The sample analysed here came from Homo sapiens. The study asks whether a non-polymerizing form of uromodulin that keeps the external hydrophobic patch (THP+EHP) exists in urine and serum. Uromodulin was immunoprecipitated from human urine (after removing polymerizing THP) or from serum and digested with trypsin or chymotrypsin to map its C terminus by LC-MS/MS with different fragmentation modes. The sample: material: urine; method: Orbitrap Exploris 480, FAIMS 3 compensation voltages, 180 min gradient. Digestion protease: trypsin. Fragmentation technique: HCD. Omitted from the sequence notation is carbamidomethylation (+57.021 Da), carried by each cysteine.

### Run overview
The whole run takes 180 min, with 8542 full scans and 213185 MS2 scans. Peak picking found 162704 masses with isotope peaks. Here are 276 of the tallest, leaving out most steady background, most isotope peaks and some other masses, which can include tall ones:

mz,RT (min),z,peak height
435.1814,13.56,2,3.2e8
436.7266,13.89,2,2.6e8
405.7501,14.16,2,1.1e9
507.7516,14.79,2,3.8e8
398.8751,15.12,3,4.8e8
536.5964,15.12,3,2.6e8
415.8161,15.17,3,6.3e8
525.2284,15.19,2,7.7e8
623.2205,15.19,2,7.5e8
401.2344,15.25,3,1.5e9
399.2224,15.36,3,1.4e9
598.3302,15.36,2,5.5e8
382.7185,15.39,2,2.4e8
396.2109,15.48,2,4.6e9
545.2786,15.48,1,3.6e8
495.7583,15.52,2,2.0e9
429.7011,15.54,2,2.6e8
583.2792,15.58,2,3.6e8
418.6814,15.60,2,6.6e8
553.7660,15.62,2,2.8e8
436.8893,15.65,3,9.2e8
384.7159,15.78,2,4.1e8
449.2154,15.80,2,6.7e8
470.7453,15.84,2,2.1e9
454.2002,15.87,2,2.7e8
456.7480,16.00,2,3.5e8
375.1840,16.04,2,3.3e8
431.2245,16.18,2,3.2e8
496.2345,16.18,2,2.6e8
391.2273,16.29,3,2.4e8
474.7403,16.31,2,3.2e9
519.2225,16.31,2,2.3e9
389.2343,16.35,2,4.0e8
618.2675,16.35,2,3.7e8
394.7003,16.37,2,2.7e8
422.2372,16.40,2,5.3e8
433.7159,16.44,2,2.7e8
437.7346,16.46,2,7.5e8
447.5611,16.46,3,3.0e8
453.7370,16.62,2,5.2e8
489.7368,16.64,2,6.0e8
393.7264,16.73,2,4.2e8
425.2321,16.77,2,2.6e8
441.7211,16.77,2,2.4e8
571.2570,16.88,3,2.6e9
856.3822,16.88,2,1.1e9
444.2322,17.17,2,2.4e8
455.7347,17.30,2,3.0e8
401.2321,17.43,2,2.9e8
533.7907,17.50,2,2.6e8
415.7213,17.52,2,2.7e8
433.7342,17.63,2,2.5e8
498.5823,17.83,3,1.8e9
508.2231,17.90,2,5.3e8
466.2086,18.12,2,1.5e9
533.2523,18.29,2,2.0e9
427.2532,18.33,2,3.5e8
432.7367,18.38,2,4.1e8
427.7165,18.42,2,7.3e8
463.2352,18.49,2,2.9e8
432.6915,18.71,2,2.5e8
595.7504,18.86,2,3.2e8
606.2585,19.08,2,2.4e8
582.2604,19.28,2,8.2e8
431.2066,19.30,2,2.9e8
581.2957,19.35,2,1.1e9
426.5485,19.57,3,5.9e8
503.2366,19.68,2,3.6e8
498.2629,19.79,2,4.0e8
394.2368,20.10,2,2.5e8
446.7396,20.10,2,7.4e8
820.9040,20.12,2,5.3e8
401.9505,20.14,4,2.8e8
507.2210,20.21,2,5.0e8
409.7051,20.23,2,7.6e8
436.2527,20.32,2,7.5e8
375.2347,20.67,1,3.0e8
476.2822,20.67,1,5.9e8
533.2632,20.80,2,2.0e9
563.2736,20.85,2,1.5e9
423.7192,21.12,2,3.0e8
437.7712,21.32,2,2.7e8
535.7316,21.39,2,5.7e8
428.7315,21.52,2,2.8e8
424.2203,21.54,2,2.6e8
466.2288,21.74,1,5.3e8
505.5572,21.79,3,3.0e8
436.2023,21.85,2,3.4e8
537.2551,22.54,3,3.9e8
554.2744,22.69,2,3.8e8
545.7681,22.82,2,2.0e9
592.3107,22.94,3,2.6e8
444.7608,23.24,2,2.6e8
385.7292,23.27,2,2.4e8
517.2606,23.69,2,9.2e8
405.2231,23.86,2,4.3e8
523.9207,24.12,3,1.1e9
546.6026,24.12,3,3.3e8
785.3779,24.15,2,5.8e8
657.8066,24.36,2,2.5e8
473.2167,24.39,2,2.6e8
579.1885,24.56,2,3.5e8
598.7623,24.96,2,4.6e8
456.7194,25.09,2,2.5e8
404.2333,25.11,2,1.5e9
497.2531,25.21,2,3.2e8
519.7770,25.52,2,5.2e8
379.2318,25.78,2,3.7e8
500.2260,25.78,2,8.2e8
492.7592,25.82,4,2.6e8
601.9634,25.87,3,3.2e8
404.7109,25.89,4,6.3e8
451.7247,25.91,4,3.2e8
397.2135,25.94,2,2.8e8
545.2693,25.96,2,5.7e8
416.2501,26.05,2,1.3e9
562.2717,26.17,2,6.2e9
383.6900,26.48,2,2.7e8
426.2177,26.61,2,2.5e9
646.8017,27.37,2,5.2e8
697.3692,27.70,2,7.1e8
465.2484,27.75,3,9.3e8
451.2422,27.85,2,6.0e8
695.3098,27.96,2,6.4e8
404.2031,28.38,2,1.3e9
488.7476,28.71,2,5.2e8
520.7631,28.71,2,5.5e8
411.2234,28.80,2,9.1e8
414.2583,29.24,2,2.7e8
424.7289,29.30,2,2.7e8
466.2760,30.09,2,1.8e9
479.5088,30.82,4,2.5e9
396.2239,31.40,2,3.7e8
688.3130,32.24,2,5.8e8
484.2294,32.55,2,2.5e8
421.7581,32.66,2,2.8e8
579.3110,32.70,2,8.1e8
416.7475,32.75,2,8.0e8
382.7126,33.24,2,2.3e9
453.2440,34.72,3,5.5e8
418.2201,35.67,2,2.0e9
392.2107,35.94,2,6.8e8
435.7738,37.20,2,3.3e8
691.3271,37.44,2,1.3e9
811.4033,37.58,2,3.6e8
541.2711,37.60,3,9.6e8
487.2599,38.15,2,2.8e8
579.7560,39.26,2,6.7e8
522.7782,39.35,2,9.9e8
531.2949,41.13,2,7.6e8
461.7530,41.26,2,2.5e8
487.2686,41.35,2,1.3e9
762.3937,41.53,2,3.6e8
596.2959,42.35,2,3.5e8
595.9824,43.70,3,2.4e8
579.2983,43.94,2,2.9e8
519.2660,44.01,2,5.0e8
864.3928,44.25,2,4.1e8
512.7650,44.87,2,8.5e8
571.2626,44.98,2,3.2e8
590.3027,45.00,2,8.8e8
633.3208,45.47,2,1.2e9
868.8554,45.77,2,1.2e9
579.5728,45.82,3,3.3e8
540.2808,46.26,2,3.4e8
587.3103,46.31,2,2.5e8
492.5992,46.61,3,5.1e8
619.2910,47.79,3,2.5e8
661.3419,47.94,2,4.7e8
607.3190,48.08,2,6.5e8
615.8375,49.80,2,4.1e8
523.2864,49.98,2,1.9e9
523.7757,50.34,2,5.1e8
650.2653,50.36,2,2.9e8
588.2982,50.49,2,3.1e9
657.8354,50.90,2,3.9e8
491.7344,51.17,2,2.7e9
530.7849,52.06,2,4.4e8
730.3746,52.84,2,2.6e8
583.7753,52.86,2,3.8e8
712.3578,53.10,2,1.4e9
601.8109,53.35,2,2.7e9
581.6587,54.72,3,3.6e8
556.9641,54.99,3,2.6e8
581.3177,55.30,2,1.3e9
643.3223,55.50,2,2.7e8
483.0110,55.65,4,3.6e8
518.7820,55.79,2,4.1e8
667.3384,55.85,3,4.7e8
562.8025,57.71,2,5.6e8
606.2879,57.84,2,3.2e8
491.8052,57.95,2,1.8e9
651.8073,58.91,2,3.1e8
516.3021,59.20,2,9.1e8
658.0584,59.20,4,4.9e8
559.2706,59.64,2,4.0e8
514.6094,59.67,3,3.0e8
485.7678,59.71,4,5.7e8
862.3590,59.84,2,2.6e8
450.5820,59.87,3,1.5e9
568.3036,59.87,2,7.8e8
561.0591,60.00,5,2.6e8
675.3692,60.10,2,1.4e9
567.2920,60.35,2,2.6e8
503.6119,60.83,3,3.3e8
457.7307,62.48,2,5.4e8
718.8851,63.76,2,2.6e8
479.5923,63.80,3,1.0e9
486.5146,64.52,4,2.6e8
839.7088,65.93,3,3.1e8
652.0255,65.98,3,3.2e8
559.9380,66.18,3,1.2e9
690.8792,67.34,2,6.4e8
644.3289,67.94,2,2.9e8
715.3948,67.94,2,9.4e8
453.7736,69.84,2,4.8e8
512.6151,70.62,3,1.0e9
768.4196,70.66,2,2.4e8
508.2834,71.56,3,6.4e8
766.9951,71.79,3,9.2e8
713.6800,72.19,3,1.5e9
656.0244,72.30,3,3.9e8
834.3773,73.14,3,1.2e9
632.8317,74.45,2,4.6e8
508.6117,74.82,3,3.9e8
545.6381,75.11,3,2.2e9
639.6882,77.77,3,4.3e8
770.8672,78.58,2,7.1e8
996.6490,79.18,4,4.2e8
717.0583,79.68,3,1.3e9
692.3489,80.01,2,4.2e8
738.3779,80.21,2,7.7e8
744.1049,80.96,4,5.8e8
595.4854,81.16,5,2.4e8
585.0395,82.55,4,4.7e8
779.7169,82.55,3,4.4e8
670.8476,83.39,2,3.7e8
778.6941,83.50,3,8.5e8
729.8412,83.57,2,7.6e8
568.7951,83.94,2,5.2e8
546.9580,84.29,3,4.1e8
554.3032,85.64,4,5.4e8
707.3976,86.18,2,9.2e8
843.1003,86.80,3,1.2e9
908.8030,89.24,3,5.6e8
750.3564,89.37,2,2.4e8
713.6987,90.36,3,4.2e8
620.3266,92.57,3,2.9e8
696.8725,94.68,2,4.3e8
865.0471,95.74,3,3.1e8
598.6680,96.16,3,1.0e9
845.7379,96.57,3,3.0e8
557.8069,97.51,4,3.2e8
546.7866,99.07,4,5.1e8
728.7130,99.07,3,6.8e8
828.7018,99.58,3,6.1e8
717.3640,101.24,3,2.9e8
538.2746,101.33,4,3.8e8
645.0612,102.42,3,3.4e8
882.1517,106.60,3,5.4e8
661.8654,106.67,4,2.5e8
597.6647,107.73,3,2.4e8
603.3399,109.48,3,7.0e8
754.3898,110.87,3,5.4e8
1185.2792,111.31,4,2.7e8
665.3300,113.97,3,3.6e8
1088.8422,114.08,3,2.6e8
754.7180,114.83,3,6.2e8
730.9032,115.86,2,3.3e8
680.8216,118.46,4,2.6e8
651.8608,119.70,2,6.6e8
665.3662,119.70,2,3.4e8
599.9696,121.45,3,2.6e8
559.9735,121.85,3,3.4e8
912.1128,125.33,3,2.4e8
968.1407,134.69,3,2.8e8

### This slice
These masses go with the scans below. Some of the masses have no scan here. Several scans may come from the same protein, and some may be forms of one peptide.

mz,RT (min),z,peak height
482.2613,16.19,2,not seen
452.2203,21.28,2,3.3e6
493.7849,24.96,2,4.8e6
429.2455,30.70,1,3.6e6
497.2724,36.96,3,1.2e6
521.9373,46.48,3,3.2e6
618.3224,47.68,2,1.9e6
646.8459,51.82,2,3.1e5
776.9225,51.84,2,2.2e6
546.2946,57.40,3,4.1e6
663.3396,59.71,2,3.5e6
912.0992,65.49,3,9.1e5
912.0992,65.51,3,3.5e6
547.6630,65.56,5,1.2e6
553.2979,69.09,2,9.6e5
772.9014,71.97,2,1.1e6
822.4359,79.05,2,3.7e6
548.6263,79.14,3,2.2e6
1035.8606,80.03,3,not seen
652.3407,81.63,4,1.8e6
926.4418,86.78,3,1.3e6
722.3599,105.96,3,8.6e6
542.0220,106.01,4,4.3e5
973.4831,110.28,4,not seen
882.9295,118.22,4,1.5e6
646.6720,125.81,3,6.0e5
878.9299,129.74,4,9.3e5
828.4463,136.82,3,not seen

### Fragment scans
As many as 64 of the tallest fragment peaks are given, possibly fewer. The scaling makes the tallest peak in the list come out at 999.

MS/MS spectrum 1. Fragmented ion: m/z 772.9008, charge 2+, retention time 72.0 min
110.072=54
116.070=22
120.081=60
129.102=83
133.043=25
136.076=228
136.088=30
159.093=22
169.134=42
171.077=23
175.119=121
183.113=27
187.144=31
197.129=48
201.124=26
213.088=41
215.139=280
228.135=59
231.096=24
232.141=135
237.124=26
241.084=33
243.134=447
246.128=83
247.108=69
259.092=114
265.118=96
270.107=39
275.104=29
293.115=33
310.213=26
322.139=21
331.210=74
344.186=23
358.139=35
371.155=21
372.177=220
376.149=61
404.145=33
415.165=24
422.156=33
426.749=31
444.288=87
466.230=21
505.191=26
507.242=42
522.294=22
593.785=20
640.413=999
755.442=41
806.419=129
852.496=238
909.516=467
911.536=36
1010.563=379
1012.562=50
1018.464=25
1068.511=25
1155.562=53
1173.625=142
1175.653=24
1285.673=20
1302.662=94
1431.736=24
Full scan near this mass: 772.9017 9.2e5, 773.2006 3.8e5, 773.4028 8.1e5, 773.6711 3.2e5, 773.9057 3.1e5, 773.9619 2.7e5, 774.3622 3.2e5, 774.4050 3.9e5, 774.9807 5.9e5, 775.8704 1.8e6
Identified fragments: 136.076: imm(Y) | 169.134: internal-PV-CO | 175.119: y1+ | 197.129: internal-PV | 213.088: internal-PD | 215.139: a2+ | 231.096: internal-EE-CO | 232.141: y2+ | 237.124: internal-YT-CO | 241.084: internal-EE-H2O | 243.134: b2+ | 247.108: internal-YT-H2O | 259.092: internal-EE | 265.118: internal-YT | 270.107: internal-GPD | 275.104: internal-EY-H2O | 293.115: internal-EY | 310.213: internal-PVL | 322.139: internal-YTG | 331.210: y3+ | 344.186: a3+ | 371.155: internal-TGPD | 372.177: b3+ | 404.145: internal-EEY-H2O | 422.156: internal-EEY | 426.749: y8++ | 444.288: y4+ | 522.294: internal-PDPVL | 640.413: y6+ | 755.442: y7+ | 852.496: y8+ | 909.516: y9+ | 1010.563: y10+ | 1173.625: y11+ | 1302.662: y12+
Call: IEEYTGPDPVLVGR, secure
Source protein: Cadherin-11 (CDH11, P55287)

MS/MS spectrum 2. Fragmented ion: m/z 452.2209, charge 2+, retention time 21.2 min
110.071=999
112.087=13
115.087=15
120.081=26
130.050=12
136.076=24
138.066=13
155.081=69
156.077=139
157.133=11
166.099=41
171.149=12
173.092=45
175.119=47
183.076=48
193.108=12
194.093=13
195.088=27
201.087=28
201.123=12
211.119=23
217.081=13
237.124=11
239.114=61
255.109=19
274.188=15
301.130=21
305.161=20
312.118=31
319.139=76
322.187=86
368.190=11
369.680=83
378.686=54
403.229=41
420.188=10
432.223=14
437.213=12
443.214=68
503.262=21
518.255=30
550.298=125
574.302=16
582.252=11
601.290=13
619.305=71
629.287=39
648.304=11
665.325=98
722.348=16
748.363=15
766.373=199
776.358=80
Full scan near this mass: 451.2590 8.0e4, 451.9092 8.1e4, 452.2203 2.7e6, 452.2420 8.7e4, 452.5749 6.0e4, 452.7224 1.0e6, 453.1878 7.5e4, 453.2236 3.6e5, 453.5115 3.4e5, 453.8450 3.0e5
Identified fragments: 110.071: imm(H) | 112.087: imm(R-NH3) | 120.081: imm(F) | 211.119: a2+ | 217.081: internal-TD | 239.114: b2+ | 305.161: y2-NH3+ | 322.187: y2+ | 369.680: b6++ | 420.188: y3-NH3+ | 437.213: y3+ | 443.214: precursor-H2O++ | 550.298: y4+ | 582.252: b5+ | 648.304: y5-NH3+ | 665.325: y5+ | 748.363: y6-H2O+ | 766.373: y6+
Call: HTDLDRF, secure
Source protein: Cadherin-11 (CDH11, P55287)

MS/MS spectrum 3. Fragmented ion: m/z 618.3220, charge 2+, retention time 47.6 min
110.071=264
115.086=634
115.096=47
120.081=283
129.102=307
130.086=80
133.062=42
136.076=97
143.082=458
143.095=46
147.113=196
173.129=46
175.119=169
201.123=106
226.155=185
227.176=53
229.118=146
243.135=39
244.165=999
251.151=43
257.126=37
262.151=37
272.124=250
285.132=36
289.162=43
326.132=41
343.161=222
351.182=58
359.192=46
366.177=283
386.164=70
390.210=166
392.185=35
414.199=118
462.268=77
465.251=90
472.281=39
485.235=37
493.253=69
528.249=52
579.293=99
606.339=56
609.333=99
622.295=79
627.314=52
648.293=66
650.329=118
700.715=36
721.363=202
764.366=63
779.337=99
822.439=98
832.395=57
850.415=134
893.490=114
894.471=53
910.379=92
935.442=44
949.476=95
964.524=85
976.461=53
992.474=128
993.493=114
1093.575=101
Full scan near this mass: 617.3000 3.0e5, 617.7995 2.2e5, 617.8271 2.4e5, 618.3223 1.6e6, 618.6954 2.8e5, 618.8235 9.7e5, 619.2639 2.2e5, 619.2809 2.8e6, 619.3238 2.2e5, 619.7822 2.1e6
Identified fragments: 110.071: imm(H) | 115.086: a1+ | 129.102: y1-H2O+ | 130.086: y1-NH3+ | 143.082: b1+ | 147.113: y1+ | 201.123: internal-ID-CO | 226.155: y2-H2O+ | 229.118: internal-ID | 244.165: y2+ | 251.151: internal-HI | 257.126: internal-AAN | 272.124: b2+ | 343.161: b3+ | 359.192: y3+ | 366.177: internal-HID | 386.164: internal-EAAN | 414.199: b4+ | 472.281: y4+ | 528.249: b5+ | 609.333: y5+ | 627.314: b6+ | 764.366: b7+ | 822.439: y7+ | 893.490: y8+ | 964.524: y9+ | 992.474: b9+ | 1093.575: y10+
Call: (carb)-VEAANVHIDPK, probable
Source protein: Cadherin-11 (CDH11, P55287)

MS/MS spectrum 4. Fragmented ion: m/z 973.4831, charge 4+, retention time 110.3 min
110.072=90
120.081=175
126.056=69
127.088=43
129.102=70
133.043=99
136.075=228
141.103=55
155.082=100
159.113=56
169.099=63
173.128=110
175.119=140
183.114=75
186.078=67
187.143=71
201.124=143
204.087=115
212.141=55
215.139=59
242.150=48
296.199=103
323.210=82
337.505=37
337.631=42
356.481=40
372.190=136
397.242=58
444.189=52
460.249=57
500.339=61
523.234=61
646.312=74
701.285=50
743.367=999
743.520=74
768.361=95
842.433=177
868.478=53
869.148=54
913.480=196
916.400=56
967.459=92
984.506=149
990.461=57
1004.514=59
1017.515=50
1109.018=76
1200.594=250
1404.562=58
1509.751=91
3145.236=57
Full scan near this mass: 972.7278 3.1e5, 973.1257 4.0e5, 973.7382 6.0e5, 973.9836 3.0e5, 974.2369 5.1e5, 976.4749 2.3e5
Identified fragments: 120.081: imm(F) | 127.088: internal-PG-CO | 136.075: imm(Y) | 155.082: internal-PG | 173.128: a2+ | 175.119: y1+ | 183.114: b2-H2O+ | 187.143: internal-TI-CO | 201.124: b2+ | 215.139: internal-TI | 242.150: internal-AAV | 296.199: b3-H2O+ | 323.210: internal-PPK | 372.190: y7++ | 397.242: b4-H2O+ | 460.249: y4+ | 646.312: y6+ | 743.367: y7+ | 842.433: y8+ | 913.480: y9+ | 984.506: y10+ | 1200.594: y12+
Call: VTITLTDVNDNPPKFPQSVYQM(ox)SVSEAAVPGEEVGR, probable
Source protein: Cadherin-11 (CDH11, P55287)

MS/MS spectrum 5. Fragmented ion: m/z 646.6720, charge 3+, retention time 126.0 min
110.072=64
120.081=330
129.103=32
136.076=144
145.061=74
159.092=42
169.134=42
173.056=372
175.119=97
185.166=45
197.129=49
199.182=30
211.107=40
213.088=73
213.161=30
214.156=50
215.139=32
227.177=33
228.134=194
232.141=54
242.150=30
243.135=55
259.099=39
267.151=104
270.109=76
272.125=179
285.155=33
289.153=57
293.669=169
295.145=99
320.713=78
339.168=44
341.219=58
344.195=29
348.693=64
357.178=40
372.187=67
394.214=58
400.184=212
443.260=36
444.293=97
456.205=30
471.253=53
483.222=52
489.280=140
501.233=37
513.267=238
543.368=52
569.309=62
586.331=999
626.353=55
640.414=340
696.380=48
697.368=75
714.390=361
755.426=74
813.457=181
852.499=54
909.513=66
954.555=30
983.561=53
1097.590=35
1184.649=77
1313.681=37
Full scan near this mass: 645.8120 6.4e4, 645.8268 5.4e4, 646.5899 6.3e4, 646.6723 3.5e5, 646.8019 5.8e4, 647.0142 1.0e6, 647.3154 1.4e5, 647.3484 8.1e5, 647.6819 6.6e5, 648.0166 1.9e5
Relative to scan 1, the neutral mass is about 393.21 Da heavier. The peaks in common include scan 1's y1+, y2+, y4+, y6+, y8+ and y9+.
Identified fragments: 120.081: imm(F) | 136.076: imm(Y) | 175.119: y1+ | 232.141: y2+ | 267.151: a2+ | 270.109: internal-GPD | 295.145: b2+ | 320.713: y6++ | 394.214: b3+ | 444.293: y4+ | 489.280: b4-H2O+ | 543.368: y5+ | 640.414: y6+ | 852.499: y8+ | 909.513: y9+
Call: FFVIEEYTGPDPVLVGR, secure
Source protein: Cadherin-11 (CDH11, P55287)

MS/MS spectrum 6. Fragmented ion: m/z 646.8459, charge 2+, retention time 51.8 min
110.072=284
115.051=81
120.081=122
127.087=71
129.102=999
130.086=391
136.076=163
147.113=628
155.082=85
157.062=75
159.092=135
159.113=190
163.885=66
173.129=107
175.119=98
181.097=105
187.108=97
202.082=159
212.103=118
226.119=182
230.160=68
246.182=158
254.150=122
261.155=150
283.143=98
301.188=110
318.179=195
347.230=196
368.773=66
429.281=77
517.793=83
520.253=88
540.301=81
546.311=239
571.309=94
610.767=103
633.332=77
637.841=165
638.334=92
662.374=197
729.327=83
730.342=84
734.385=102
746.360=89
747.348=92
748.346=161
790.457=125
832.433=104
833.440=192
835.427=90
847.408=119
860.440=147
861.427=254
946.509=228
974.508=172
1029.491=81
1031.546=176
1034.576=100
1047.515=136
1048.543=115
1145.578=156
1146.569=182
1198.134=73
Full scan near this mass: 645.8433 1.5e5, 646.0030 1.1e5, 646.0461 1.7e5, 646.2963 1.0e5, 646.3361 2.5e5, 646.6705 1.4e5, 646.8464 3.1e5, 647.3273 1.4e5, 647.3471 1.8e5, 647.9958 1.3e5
Identified fragments: 120.081: imm(F) | 129.102: y1-H2O+ | 130.086: y1-NH3+ | 147.113: y1+ | 202.082: b2+ | 246.182: y2+ | 347.230: y3+ | 517.793: y9++ | 546.311: y10++ | 637.841: precursor-H2O++ | 638.334: precursor-NH3++ | 662.374: y6+ | 729.327: b7-NH3+ | 746.360: b7+ | 790.457: y7+ | 847.408: b8+ | 1029.491: b10-H2O+ | 1034.576: y9+ | 1047.515: b10+ | 1146.569: b11+
Call: SNGPFKDTVTVK, secure
Source protein: Cadherin-11 (CDH11, P55287)

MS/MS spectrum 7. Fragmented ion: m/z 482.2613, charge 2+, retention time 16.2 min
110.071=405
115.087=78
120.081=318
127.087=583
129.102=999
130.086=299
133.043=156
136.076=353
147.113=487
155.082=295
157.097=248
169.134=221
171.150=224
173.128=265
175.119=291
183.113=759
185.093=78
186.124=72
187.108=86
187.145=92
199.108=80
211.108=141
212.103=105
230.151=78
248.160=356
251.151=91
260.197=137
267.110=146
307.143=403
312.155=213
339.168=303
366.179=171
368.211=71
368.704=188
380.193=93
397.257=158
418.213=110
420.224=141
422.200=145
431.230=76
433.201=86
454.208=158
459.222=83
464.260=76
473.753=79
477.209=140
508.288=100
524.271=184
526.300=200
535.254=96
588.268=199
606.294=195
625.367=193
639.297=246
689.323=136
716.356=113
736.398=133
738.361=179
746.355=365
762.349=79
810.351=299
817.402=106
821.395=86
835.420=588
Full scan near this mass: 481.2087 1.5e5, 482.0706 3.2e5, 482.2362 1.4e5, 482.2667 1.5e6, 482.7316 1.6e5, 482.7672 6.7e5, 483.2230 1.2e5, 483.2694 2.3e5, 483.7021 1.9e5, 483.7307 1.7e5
Identified fragments: 120.081: imm(F) | 129.102: y1-H2O+ | 130.086: y1-NH3+ | 147.113: y1+ | 230.151: y2-H2O+ | 248.160: y2+ | 312.155: internal-PVD | 418.213: y7++ | 459.222: internal-PVDF | 524.271: y4+ | 588.268: internal-PVDFE | 639.297: y5+ | 716.356: b6+ | 738.361: y6+ | 817.402: b7+ | 835.420: y7+
Call: KPVDFETK, secure
Source protein: Cadherin-11 (CDH11, P55287)

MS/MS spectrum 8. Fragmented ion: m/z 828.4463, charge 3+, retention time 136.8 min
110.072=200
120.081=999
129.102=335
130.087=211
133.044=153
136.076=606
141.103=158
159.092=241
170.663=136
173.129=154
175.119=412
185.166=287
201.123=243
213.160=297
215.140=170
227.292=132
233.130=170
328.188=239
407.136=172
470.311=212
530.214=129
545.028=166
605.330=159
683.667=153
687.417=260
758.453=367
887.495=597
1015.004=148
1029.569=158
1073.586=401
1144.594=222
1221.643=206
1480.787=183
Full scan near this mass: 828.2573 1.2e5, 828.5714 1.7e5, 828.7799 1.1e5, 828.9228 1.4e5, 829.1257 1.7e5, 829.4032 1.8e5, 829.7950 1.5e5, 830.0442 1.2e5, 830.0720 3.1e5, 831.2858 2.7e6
Identified fragments: 120.081: imm(F) | 136.076: imm(Y) | 173.129: internal-SI-CO | 175.119: y1+ | 185.166: a2+ | 201.123: internal-SI | 213.160: b2+ | 687.417: y6+ | 758.453: y7+ | 887.495: y8+ | 1073.586: y10+ | 1480.787: y13+
Call: LVYSILEGQPYFSVEAQTGIIR, probable
Source protein: Cadherin-11 (CDH11, P55287)

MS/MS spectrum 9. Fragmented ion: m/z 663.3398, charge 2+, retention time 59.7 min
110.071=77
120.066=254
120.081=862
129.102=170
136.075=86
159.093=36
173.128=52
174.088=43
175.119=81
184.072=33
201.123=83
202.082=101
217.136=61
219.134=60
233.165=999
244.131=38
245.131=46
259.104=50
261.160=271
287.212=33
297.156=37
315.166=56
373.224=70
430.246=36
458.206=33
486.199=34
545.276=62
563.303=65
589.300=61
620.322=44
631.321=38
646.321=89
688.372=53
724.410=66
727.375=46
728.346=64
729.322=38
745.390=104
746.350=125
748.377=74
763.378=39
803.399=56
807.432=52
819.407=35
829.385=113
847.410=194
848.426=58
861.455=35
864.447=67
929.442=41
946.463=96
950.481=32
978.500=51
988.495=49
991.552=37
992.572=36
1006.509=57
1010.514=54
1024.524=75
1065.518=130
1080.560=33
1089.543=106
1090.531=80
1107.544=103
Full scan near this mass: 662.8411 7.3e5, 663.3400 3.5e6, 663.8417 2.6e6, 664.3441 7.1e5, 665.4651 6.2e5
Identified fragments: 120.066: y1+ | 120.081: imm(F) | 174.088: internal-SN-CO | 184.072: internal-SN-H2O | 201.123: y2-H2O+ | 202.082: internal-SN | 217.136: internal-PF-CO | 219.134: y2+ | 233.165: a2+ | 244.131: internal-KD | 245.131: internal-PF | 259.104: internal-SNG | 261.160: b2+ | 297.156: internal-ISN-H2O | 315.166: internal-ISN | 373.224: internal-PFK | 430.246: internal-GPFK | 545.276: b10-H2O++ | 563.303: y5+ | 589.300: internal-PFKDT | 688.372: internal-PFKDTV | 746.350: b7-NH3+ | 763.378: b7+ | 807.432: y7+ | 847.410: y8-NH3+ | 864.447: y8+ | 978.500: y9+ | 988.495: b9-H2O+ | 1006.509: b9+ | 1065.518: y10+ | 1089.543: b10-H2O+ | 1090.531: b10-NH3+ | 1107.544: b10+
Call: FISNGPFKDTVT, secure
Source protein: Cadherin-11 (CDH11, P55287)

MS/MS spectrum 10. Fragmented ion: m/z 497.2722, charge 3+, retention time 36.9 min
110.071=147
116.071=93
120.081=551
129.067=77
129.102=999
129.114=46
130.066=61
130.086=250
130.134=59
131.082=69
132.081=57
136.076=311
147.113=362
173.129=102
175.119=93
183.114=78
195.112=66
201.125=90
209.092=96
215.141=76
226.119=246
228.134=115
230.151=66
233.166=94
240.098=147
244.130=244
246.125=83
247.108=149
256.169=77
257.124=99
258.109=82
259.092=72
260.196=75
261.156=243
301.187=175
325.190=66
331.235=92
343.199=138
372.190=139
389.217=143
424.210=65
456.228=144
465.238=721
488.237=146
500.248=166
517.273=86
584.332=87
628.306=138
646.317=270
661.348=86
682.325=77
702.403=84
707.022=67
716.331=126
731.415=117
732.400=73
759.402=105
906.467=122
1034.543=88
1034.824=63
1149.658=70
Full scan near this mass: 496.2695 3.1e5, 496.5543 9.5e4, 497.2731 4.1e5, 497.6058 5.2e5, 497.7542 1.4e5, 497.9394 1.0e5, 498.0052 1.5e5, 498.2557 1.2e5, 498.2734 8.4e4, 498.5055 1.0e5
Identified fragments: 120.081: imm(F) | 129.102: y1-H2O+ | 130.086: y1-NH3+ | 131.082: y2++ | 147.113: y1+ | 195.112: y3++ | 201.125: a2+ | 244.130: y2-NH3+ | 261.156: y2+ | 343.199: internal-DKV | 372.190: y3-NH3+ | 389.217: y3+ | 500.248: y4-NH3+ | 517.273: y4+ | 628.306: y5-H2O+ | 646.317: y5+ | 731.415: b6+ | 759.402: y6+ | 906.467: y7+
Call: IDKVQFLEQQNK, secure
Source protein: Keratin, type II cytoskeletal 4 (KRT4, P19013) (or a close relative), a common contaminant

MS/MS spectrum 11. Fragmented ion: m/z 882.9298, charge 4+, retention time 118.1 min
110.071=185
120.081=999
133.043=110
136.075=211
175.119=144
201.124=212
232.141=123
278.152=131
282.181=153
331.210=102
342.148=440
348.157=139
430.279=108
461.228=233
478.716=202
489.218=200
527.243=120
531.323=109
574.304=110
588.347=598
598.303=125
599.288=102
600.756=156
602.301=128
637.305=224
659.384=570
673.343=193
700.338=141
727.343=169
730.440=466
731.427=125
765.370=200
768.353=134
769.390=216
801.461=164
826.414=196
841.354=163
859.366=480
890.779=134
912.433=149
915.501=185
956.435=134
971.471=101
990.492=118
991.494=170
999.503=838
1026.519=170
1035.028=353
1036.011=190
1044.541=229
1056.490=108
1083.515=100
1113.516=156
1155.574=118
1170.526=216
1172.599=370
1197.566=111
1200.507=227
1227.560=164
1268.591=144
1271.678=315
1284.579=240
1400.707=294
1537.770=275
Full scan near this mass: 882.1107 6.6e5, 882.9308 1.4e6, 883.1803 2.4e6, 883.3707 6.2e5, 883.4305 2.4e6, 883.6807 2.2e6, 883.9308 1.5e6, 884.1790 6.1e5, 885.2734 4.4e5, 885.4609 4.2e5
Identified fragments: 110.071: imm(H) | 120.081: imm(F) | 136.075: imm(Y) | 175.119: y1+ | 201.124: b2+ | 232.141: y2+ | 282.181: b3-H2O+ | 331.210: y3+ | 342.148: internal-PPM(ox) | 348.157: internal-PSY | 430.279: y4+ | 489.218: internal-PPM(ox)F | 531.323: y5+ | 588.347: y6+ | 598.303: internal-PSYIH | 602.301: internal-PPM(ox)FL | 659.384: y7+ | 727.343: internal-PSYIHE | 769.390: y15++ | 801.461: y9+ | 841.354: b8-H2O+ | 859.366: b8+ | 890.779: y25+++ | 915.501: y10+ | 956.435: b9+ | 990.492: y19-H2O++ | 999.503: y19++ | 1026.519: y11-H2O+ | 1035.028: y20++ | 1044.541: y11+ | 1155.574: y12-NH3+ | 1172.599: y12+ | 1200.507: b11+ | 1271.678: y13+ | 1400.707: y14+ | 1537.770: y15+
Call: ISVEDADEPPM(ox)FLAPSYIHEVQENAAAGTVVGR, secure
Source protein: Cadherin-11 (CDH11, P55287)
Further peaks fit a co-eluting peptide: FSSCGGGGGSFGAGGGFGSR [z=2] - 637.305: y7+ | 912.433: y10+ | 1056.490: y12+ | 1170.526: y14+ | 1284.579: y16+

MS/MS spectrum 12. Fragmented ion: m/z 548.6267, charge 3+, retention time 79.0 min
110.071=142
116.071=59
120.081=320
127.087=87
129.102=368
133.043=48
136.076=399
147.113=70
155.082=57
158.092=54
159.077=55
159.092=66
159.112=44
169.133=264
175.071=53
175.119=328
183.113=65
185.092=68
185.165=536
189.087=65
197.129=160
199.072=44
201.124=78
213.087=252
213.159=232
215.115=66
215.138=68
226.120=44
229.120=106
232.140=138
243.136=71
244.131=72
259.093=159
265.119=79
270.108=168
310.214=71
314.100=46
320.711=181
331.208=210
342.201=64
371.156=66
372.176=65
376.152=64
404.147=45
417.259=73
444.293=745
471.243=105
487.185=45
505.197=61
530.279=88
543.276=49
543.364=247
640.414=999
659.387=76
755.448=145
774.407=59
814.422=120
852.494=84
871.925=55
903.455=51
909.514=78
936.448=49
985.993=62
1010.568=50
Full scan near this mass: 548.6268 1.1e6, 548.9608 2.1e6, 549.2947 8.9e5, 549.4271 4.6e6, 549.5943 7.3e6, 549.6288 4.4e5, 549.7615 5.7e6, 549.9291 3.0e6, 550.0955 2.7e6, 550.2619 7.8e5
Against scan 1, this peptide measures about 99.07 Da heavier. Recurring here: scan 1's y2+, y3+, y4+, y6+, y7+, y8+, y9+ and y10+. Moved by the same mass: scan 1's b2+ to 342.201 (b3+ here), b3+ to 471.243 (b4+ here).
Identified fragments: 127.087: internal-GP-CO | 136.076: imm(Y) | 155.082: internal-GP | 158.092: y1-NH3+ | 159.077: internal-TG | 169.133: internal-PV-CO | 175.119: y1+ | 185.092: internal-PD-CO | 185.165: a2+ | 197.129: internal-PV | 213.087: internal-PD | 213.159: b2+ | 215.115: y2-NH3+ | 215.138: internal-IE-CO | 232.140: y2+ | 243.136: internal-IE | 259.093: internal-EE | 265.119: internal-YT | 270.108: internal-GPD | 310.214: internal-PVL | 320.711: y6++ | 331.208: y3+ | 342.201: b3+ | 371.156: internal-TGPD | 372.176: internal-IEE | 444.293: y4+ | 471.243: b4+ | 543.364: y5+ | 640.414: y6+ | 755.448: y7+ | 852.494: y8+ | 909.514: y9+ | 1010.568: y10+
Call: VIEEYTGPDPVLVGR, secure
Source protein: Cadherin-11 (CDH11, P55287)

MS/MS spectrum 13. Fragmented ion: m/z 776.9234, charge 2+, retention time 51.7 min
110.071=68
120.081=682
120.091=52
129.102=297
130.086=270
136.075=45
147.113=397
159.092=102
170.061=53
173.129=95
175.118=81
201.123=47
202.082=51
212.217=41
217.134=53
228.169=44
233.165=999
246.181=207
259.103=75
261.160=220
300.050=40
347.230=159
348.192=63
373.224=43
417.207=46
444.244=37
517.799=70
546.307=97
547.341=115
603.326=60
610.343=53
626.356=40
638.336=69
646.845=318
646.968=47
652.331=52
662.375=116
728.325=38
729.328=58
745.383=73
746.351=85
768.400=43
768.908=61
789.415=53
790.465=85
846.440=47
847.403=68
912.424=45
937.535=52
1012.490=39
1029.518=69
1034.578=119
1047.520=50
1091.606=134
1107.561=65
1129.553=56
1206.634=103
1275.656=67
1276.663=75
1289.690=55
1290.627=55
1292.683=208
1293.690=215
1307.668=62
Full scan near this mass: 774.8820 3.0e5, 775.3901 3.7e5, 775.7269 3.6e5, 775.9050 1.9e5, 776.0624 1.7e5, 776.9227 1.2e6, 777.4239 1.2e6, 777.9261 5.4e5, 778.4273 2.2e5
Relative to scan 9, the neutral mass is about 227.17 Da heavier. Recurring here: that scan's b2+ and b10+. Shifted by that mass: scan 9's y1+ to 347.230 (y3+ here), y5+ to 790.465 (y7+ here), y7+ to 1034.578 (y9+ here), y8+ to 1091.606 (y10+ here), y10+ to 1292.683 (y12+ here).
Identified fragments: 120.081: imm(F) | 129.102: y1-H2O+ | 130.086: y1-NH3+ | 147.113: y1+ | 173.129: internal-IS-CO | 201.123: internal-IS | 202.082: internal-SN | 228.169: y2-H2O+ | 233.165: a2+ | 246.181: y2+ | 259.103: internal-SNG | 261.160: b2+ | 347.230: y3+ | 348.192: b3+ | 373.224: internal-PFK | 444.244: internal-KDTV | 517.799: y9++ | 546.307: y10++ | 547.341: y5+ | 603.326: y11++ | 638.336: y12-NH3++ | 646.845: y12++ | 662.375: y6+ | 746.351: b7-NH3+ | 768.400: precursor-NH3++ | 768.908: precursor-NH3++ isotope | 790.465: y7+ | 937.535: y8+ | 1034.578: y9+ | 1091.606: y10+ | 1107.561: b10+ | 1275.656: y12-NH3+ | 1276.663: y12-NH3+ isotope | 1290.627: b12-NH3+ | 1292.683: y12+ | 1293.690: y12+ isotope | 1307.668: b12+
Call: FISNGPFKDTVTVK, secure
Source protein: Cadherin-11 (CDH11, P55287)

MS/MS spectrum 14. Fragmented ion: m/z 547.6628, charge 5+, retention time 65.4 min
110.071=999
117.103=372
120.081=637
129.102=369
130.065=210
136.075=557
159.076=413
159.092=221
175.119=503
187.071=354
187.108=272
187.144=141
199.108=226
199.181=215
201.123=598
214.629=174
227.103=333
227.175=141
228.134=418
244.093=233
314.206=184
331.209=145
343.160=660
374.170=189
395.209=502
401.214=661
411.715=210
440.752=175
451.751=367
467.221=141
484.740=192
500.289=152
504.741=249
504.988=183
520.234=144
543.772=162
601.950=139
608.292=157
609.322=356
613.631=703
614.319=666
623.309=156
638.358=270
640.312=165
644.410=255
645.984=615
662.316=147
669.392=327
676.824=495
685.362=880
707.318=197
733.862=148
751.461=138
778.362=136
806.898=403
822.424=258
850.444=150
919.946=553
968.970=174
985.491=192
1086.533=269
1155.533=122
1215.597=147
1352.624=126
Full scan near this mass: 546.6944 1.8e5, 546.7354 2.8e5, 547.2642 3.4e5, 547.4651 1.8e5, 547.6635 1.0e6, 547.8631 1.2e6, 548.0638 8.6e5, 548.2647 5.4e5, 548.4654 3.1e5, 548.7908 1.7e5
Identified fragments: 110.071: imm(H) | 120.081: imm(F) | 136.075: imm(Y) | 175.119: y1+ | 199.108: internal-PE-CO | 227.103: internal-PE | 228.134: b2+ | 244.093: internal-QD | 343.160: b3+ | 374.170: internal-PEF | 401.214: y3+ | 411.715: y7++ | 484.740: y8-NH3++ | 500.289: y4+ | 543.772: y9++ | 608.292: y10++ | 613.631: y15+++ | 614.319: y5+ | 645.984: y16+++ | 676.824: y11++ | 685.362: y6+ | 806.898: y13++ | 822.424: y7+ | 919.946: y15++ | 985.491: y8+ | 1086.533: y9+ | 1352.624: y11+
Call: VQDINDNPPEFLHETYHANVPER, secure
Source protein: Cadherin-11 (CDH11, P55287)

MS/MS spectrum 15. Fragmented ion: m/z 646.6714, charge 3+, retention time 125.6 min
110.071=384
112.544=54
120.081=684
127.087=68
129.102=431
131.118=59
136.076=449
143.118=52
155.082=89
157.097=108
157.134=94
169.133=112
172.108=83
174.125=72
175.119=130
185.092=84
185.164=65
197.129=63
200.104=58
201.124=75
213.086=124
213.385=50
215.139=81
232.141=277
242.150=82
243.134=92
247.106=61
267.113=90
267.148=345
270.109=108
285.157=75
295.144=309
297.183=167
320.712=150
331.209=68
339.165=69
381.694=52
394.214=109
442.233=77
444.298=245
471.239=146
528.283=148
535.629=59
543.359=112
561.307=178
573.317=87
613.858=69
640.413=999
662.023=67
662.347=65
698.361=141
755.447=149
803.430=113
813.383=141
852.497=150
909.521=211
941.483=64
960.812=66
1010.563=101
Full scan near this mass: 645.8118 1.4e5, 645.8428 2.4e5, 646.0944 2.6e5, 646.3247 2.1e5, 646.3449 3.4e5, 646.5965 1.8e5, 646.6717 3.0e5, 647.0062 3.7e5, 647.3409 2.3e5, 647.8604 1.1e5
Same precursor as scan 5 and at about the same time. The peaks in common include scan 5's y1+, y2+, y4+, y5+, y6+, y6++, y8+ and y9+.
Identified fragments: 120.081: imm(F) | 127.087: internal-GP-CO | 129.102: internal-VG-CO | 136.076: imm(Y) | 155.082: internal-GP | 157.097: internal-VG | 169.133: internal-PV-CO | 175.119: y1+ | 185.092: internal-PD-CO | 197.129: internal-PV | 213.086: internal-PD | 215.139: internal-IE-CO | 232.141: y2+ | 243.134: internal-IE | 267.148: a2+ | 270.109: internal-GPD | 295.144: b2+ | 320.712: y6++ | 331.209: y3+ | 394.214: b3+ | 444.298: y4+ | 543.359: y5+ | 640.413: y6+ | 755.447: y7+ | 852.497: y8+ | 909.521: y9+ | 1010.563: y10+
Call: FFVIEEYTGPDPVLVGR, secure
Source protein: Cadherin-11 (CDH11, P55287)

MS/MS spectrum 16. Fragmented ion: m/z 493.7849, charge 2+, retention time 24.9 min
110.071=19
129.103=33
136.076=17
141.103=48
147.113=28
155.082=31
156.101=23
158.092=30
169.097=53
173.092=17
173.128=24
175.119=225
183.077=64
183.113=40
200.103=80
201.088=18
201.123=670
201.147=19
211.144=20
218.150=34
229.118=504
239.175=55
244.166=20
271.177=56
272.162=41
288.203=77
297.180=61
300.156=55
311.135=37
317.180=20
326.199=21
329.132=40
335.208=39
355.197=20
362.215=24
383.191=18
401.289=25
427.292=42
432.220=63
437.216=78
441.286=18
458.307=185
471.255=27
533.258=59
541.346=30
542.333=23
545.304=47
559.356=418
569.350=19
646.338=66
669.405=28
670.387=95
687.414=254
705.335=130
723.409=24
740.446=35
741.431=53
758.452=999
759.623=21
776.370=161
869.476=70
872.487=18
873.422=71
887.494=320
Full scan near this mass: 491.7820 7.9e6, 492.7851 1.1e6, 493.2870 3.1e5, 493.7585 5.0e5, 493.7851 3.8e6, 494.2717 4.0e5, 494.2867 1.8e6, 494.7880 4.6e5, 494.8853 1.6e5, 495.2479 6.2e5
Relative to scan 8, this peptide measures about 1496.76 Da lighter. Recurring here: scan 8's y1+, y6+, y7+ and y8+.
Identified fragments: 158.092: y1-NH3+ | 173.092: internal-EA-CO | 175.119: y1+ | 183.077: internal-EA-H2O | 200.103: internal-AQ | 201.088: internal-EA | 201.123: a2+ | 229.118: b2+ | 271.177: y2-NH3+ | 272.162: a3+ | 288.203: y2+ | 300.156: b3+ | 335.208: y6-H2O++ | 401.289: y3+ | 441.286: y4-NH3+ | 458.307: y4+ | 541.346: y5-H2O+ | 542.333: y5-NH3+ | 559.356: y5+ | 669.405: y6-H2O+ | 670.387: y6-NH3+ | 687.414: y6+ | 740.446: y7-H2O+ | 741.431: y7-NH3+ | 758.452: y7+ | 869.476: y8-H2O+ | 887.494: y8+
Call: VEAQTGIIR, secure
Source protein: Cadherin-11 (CDH11, P55287)

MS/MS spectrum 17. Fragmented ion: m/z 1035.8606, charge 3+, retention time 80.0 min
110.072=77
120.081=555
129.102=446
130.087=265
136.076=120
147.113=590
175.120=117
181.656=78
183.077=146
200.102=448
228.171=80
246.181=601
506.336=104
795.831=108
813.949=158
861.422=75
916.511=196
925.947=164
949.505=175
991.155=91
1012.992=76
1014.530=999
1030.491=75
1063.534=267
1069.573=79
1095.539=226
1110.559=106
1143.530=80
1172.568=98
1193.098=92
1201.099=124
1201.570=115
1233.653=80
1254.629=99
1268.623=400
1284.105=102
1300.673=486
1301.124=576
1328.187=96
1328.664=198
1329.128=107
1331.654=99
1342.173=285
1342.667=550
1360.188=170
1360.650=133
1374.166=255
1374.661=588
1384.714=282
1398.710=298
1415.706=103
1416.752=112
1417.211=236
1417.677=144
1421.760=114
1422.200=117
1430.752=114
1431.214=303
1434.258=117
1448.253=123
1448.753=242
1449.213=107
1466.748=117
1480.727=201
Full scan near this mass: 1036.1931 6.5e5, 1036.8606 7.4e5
Identified fragments: 120.081: imm(F) | 129.102: y1-H2O+ | 130.087: y1-NH3+ | 136.076: imm(Y) | 147.113: y1+ | 183.077: b2-NH3+ | 200.102: b2+ | 228.171: y2-H2O+ | 246.181: y2+ | 506.336: y4+ | 813.949: y14++ | 916.511: y8+ | 925.947: b16++ | 949.505: y16++ | 1014.530: precursor-CH4SO+++ | 1095.539: b19++ | 1300.673: b12-CH4SO+ | 1374.166: b24++ | 1374.661: b24++ isotope | 1422.200: b25-NH3++
Call: AQYTLM(ox)AQAVDRDTNRPLEPPSEFIVK, probable
Source protein: Cadherin-11 (CDH11, P55287)

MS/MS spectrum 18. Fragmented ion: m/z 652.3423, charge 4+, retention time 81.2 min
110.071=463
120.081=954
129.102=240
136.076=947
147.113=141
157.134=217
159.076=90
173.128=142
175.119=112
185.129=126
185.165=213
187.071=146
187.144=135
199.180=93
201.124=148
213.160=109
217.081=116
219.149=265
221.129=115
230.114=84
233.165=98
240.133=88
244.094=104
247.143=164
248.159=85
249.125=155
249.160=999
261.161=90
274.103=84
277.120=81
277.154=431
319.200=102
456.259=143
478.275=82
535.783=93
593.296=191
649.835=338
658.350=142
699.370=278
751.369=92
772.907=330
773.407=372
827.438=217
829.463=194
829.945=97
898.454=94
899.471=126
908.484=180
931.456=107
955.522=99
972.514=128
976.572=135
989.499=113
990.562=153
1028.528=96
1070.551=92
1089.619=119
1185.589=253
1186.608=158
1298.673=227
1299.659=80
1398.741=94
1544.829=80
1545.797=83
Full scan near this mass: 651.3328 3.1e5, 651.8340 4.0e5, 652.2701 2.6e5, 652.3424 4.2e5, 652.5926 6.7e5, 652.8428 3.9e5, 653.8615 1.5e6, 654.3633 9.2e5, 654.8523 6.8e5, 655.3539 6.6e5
Identified fragments: 110.071: imm(H) | 120.081: imm(F) | 129.102: y1-H2O+ | 136.076: imm(Y) | 147.113: y1+ | 159.076: internal-GT | 173.128: internal-LS-CO | 185.165: internal-VI-CO | 187.071: internal-GE | 201.124: internal-LS | 213.160: internal-VI | 219.149: internal-FV-CO | 230.114: internal-AGT | 233.165: internal-IF-CO | 244.094: internal-GEG | 247.143: internal-FV | 248.159: y2+ | 249.160: a2+ | 261.161: internal-IF | 274.103: internal-SGE | 277.154: b2+ | 319.200: y3+ | 456.259: y4+ | 478.275: y9++ | 535.783: y10++ | 593.296: y11++ | 649.835: y12++ | 699.370: y13++ | 772.907: y14++ | 773.407: y14++ isotope | 827.438: y8+ | 829.463: y15++ | 899.471: y17-H2O++ | 908.484: y17++ | 931.456: b10-H2O+ | 955.522: y9+ | 972.514: y19++ | 1028.528: y20-NH3++ | 1070.551: y10+ | 1185.589: y11+ | 1298.673: y12+ | 1544.829: y14+
Call: YILSGEGAGTIFVIDDKSGNIHATK, secure
Source protein: Cadherin-11 (CDH11, P55287)

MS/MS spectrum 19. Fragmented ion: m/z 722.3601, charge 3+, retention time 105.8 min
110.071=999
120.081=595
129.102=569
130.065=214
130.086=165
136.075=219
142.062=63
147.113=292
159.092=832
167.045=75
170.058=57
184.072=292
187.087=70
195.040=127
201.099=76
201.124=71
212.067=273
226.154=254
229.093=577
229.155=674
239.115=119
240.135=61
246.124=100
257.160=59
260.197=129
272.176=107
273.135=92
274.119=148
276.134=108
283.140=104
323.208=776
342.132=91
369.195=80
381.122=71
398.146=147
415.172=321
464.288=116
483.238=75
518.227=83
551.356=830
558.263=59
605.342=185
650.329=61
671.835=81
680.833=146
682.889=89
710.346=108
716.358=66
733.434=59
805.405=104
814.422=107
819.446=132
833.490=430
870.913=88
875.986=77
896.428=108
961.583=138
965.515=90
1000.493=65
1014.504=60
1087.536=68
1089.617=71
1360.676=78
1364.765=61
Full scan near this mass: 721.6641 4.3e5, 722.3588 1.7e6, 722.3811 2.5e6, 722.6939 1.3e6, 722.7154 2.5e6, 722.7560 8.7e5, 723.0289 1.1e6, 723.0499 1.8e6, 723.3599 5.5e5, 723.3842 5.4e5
Identified fragments: 110.071: imm(H) | 120.081: imm(F) | 129.102: y1-H2O+ | 130.086: y1-NH3+ | 147.113: y1+ | 239.115: b2+ | 260.197: y2+ | 342.132: internal-PED | 464.288: y4+ | 558.263: b9-H2O++ | 671.835: b11-H2O++ | 680.833: b11++ | 716.358: precursor-H2O+++ | 805.405: y7+ | 870.913: b15-H2O++ | 1014.504: y17++ | 1360.676: b11+
Call: HTDLDRFFTINPEDGFIK, probable
Source protein: Cadherin-11 (CDH11, P55287)

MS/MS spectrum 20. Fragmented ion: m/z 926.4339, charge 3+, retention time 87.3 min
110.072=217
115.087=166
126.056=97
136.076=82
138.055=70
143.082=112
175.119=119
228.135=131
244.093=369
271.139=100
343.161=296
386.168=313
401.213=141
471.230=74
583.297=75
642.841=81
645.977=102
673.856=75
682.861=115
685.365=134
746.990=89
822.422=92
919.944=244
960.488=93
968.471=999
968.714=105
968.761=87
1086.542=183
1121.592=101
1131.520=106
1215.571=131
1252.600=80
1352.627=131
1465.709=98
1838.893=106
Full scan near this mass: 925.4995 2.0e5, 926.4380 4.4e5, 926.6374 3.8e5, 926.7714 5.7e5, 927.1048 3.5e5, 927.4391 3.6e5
Relative to scan 14, this peptide measures about 43.00 Da heavier. Recurring here: scan 14's y1+, y3+, y6+, y7+, y9+, y11+ and y15++. Shifted by that mass: scan 14's b2+ to 271.139, b3+ to 386.168.
Identified fragments: 110.072: imm(H) | 115.087: a1+ | 136.076: imm(Y) | 143.082: b1+ | 175.119: y1+ | 228.135: internal-IN | 244.093: internal-QD | 271.139: b2+ | 343.161: internal-DIN | 386.168: b3+ | 401.213: y3+ | 685.365: y6+ | 822.422: y7+ | 919.944: y15++ | 968.471: y16++ | 1086.542: y9+ | 1131.520: y19-NH3++ | 1215.571: y10+ | 1352.627: y11+ | 1465.709: y12+ | 1838.893: y15+
Call: (carb)-VQDINDNPPEFLHETYHANVPER, favoured
Source protein: Cadherin-11 (CDH11, P55287), if the peptide is right

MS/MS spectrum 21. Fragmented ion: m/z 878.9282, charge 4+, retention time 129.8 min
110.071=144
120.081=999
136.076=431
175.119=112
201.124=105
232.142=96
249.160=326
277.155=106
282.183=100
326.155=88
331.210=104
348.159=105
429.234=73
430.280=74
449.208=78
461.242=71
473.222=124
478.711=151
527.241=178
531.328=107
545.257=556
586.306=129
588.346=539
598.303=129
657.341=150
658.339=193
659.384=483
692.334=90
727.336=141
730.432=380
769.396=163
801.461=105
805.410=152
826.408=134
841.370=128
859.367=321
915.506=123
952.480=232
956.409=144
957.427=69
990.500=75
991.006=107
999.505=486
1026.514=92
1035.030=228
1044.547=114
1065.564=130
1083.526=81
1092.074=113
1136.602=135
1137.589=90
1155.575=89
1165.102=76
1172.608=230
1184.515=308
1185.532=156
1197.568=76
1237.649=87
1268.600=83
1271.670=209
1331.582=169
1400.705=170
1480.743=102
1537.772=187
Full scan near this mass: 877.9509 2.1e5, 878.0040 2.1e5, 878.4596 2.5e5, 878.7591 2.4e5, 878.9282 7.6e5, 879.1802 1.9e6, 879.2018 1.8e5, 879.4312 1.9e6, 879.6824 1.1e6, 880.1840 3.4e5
Relative to scan 11, this peptide measures about 16.01 Da lighter. Shared peaks include that scan's y11+, y12+, y13+, y14+, y15+, y15++, y19++ and y20++. Shifted by that mass: scan 11's b11+ to 1184.515.
Identified fragments: 110.071: imm(H) | 120.081: imm(F) | 136.076: imm(Y) | 175.119: y1+ | 201.124: b2+ | 232.142: y2+ | 249.160: internal-YI-CO | 277.155: internal-YI | 282.183: b3-H2O+ | 326.155: internal-PPM | 331.210: y3+ | 429.234: b4+ | 430.280: y4+ | 461.242: internal-PSYI | 473.222: internal-PPMF | 531.328: y5+ | 586.306: internal-PPMFL | 588.346: y6+ | 598.303: internal-PSYIH | 657.341: internal-PPMFLA | 659.384: y7+ | 730.432: y8+ | 769.396: y15++ | 801.461: y9+ | 841.370: b8-H2O+ | 859.367: b8+ | 915.506: y10+ | 956.409: b9+ | 990.500: y28+++ | 991.006: y19-NH3++ | 999.505: y19++ | 1035.030: y20++ | 1044.547: y11+ | 1155.575: y12-NH3+ | 1165.102: y22++ | 1172.608: y12+ | 1184.515: b11+ | 1271.670: y13+ | 1331.582: b12+ | 1400.705: y14+ | 1537.772: y15+
Call: ISVEDADEPPMFLAPSYIHEVQENAAAGTVVGR, secure
Source protein: Cadherin-11 (CDH11, P55287)

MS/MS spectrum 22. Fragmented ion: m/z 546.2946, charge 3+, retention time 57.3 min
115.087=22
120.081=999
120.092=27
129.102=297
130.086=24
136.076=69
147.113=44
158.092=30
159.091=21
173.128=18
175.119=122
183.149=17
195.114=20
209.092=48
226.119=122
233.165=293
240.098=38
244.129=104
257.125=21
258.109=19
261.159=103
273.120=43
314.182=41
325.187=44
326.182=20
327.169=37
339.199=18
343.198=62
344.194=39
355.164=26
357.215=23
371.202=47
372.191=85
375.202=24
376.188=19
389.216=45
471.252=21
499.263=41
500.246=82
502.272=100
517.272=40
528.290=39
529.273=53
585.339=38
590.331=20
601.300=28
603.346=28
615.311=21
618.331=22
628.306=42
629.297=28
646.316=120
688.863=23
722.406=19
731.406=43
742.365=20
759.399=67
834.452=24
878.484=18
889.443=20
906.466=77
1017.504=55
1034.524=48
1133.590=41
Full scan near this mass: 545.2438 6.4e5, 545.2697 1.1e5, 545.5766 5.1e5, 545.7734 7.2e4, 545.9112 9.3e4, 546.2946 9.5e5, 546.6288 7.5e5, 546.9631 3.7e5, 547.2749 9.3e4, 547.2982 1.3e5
Compared with scan 10, this peptide measures about 147.07 Da heavier. Recurring here: scan 10's y1+, y3+, y3++, y4+, y5+, y6+ and y7+. Shifted by that mass: scan 10's b6+ to 878.484 (b7+ here).
Identified fragments: 120.081: imm(F) | 129.102: y1-H2O+ | 130.086: y1-NH3+ | 147.113: y1+ | 195.114: y3++ | 233.165: a2+ | 240.098: internal-EQ-H2O | 244.129: y2-NH3+ | 257.125: internal-QQ | 258.109: internal-EQ | 261.159: b2+ | 343.198: internal-DKV | 357.215: internal-IDK | 371.202: y6-H2O++ | 372.191: y3-NH3+ | 375.202: internal-VQF | 376.188: b3+ | 389.216: y3+ | 471.252: internal-DKVQ | 499.263: y4-H2O+ | 500.246: y4-NH3+ | 517.272: y4+ | 585.339: b5-H2O+ | 603.346: b5+ | 628.306: y5-H2O+ | 629.297: y5-NH3+ | 646.316: y5+ | 688.863: b11++ | 731.406: b6+ | 742.365: y6-NH3+ | 759.399: y6+ | 878.484: b7+ | 889.443: y7-NH3+ | 906.466: y7+ | 1017.504: y8-NH3+ | 1034.524: y8+ | 1133.590: y9+
Call: FIDKVQFLEQQNK, secure
Source protein: Keratin, type II cytoskeletal 4 (KRT4, P19013) (or a close relative), a common contaminant

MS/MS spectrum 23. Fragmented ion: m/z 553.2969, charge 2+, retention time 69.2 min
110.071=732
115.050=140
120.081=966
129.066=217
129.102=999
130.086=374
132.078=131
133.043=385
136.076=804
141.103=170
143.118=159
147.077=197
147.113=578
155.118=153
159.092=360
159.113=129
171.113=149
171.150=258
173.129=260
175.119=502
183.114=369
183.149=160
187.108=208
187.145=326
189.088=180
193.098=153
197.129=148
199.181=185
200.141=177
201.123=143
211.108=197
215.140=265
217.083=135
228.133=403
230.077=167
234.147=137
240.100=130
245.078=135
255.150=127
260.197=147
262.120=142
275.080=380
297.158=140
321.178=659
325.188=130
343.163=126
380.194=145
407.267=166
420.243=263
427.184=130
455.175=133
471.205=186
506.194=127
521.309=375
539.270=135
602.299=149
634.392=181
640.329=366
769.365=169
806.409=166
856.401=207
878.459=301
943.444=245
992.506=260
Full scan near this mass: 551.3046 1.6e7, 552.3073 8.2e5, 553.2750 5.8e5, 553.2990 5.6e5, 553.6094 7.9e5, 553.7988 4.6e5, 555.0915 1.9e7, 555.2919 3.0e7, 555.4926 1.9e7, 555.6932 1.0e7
Identified fragments: 120.081: imm(F) | 129.102: y1-H2O+ | 130.086: y1-NH3+ | 147.113: y1+ | 200.141: a2+ | 211.108: b2-NH3+ | 228.133: b2+ | 260.197: y2+ | 343.163: b3+ | 407.267: y3+ | 455.175: b4-NH3+ | 521.309: y4+ | 634.392: y5+ | 878.459: y7+ | 992.506: y8+
Call: LNDEINFLK, secure
Source protein: Keratin, type II cytoskeletal 4 (KRT4, P19013) (or a close relative), a common contaminant

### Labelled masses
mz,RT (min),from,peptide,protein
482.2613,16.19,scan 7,KPVDFETK,CDH11
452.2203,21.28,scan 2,HTDLDRF,CDH11
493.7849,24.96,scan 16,VEAQTGIIR,CDH11
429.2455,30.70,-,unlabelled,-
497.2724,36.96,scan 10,IDKVQFLEQQNK,"KRT4 (or a close relative), a contaminant"
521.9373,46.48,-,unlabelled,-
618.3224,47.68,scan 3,(carb)-VEAANVHIDPK,CDH11
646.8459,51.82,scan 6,SNGPFKDTVTVK,CDH11
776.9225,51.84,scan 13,FISNGPFKDTVTVK,CDH11
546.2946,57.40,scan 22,FIDKVQFLEQQNK,"KRT4 (or a close relative), a contaminant"
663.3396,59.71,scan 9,FISNGPFKDTVT,CDH11
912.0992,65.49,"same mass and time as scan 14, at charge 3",VQDINDNPPEFLHETYHANVPER,CDH11
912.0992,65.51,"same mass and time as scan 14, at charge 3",VQDINDNPPEFLHETYHANVPER,CDH11
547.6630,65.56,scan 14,VQDINDNPPEFLHETYHANVPER,CDH11
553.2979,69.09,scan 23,LNDEINFLK,"KRT4 (or a close relative), a contaminant"
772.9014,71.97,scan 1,IEEYTGPDPVLVGR,CDH11
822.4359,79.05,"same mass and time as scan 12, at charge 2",VIEEYTGPDPVLVGR,CDH11
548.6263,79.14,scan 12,VIEEYTGPDPVLVGR,CDH11
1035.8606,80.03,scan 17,AQYTLM(ox)AQAVDRDTNRPLEPPSEFIVK,CDH11
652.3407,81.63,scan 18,YILSGEGAGTIFVIDDKSGNIHATK,CDH11
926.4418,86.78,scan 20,(carb)-VQDINDNPPEFLHETYHANVPER (uncertain),"CDH11, if the peptide is right"
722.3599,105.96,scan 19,HTDLDRFFTINPEDGFIK,CDH11
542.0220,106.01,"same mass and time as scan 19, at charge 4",HTDLDRFFTINPEDGFIK,CDH11
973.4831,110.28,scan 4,VTITLTDVNDNPPKFPQSVYQM(ox)SVSEAAVPGEEVGR,CDH11
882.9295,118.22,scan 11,ISVEDADEPPM(ox)FLAPSYIHEVQENAAAGTVVGR,CDH11
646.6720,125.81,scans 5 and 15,FFVIEEYTGPDPVLVGR,CDH11
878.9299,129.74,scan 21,ISVEDADEPPMFLAPSYIHEVQENAAAGTVVGR,CDH11
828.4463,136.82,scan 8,LVYSILEGQPYFSVEAQTGIIR,CDH11

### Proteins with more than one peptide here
- Scans 1, 2, 3, 4, 5, 6, 7, 8, 9, 11, 12, 13, 14, 15, 16, 17, 18, 19 and 21: 17 peptides of Cadherin-11 (CDH11, P55287). These scans cover residues 60-76, 90-114, 122-171, 197-218, 254-289, 333-340, 347-404 and 424-441 of its 796 residues. Scan 20 may belong here too.
- Scans 10, 22 and 23: 3 peptides of Keratin, type II cytoskeletal 4 (KRT4, P19013), a common contaminant. These scans cover residues 151-163 and 265-273 of its 520 residues.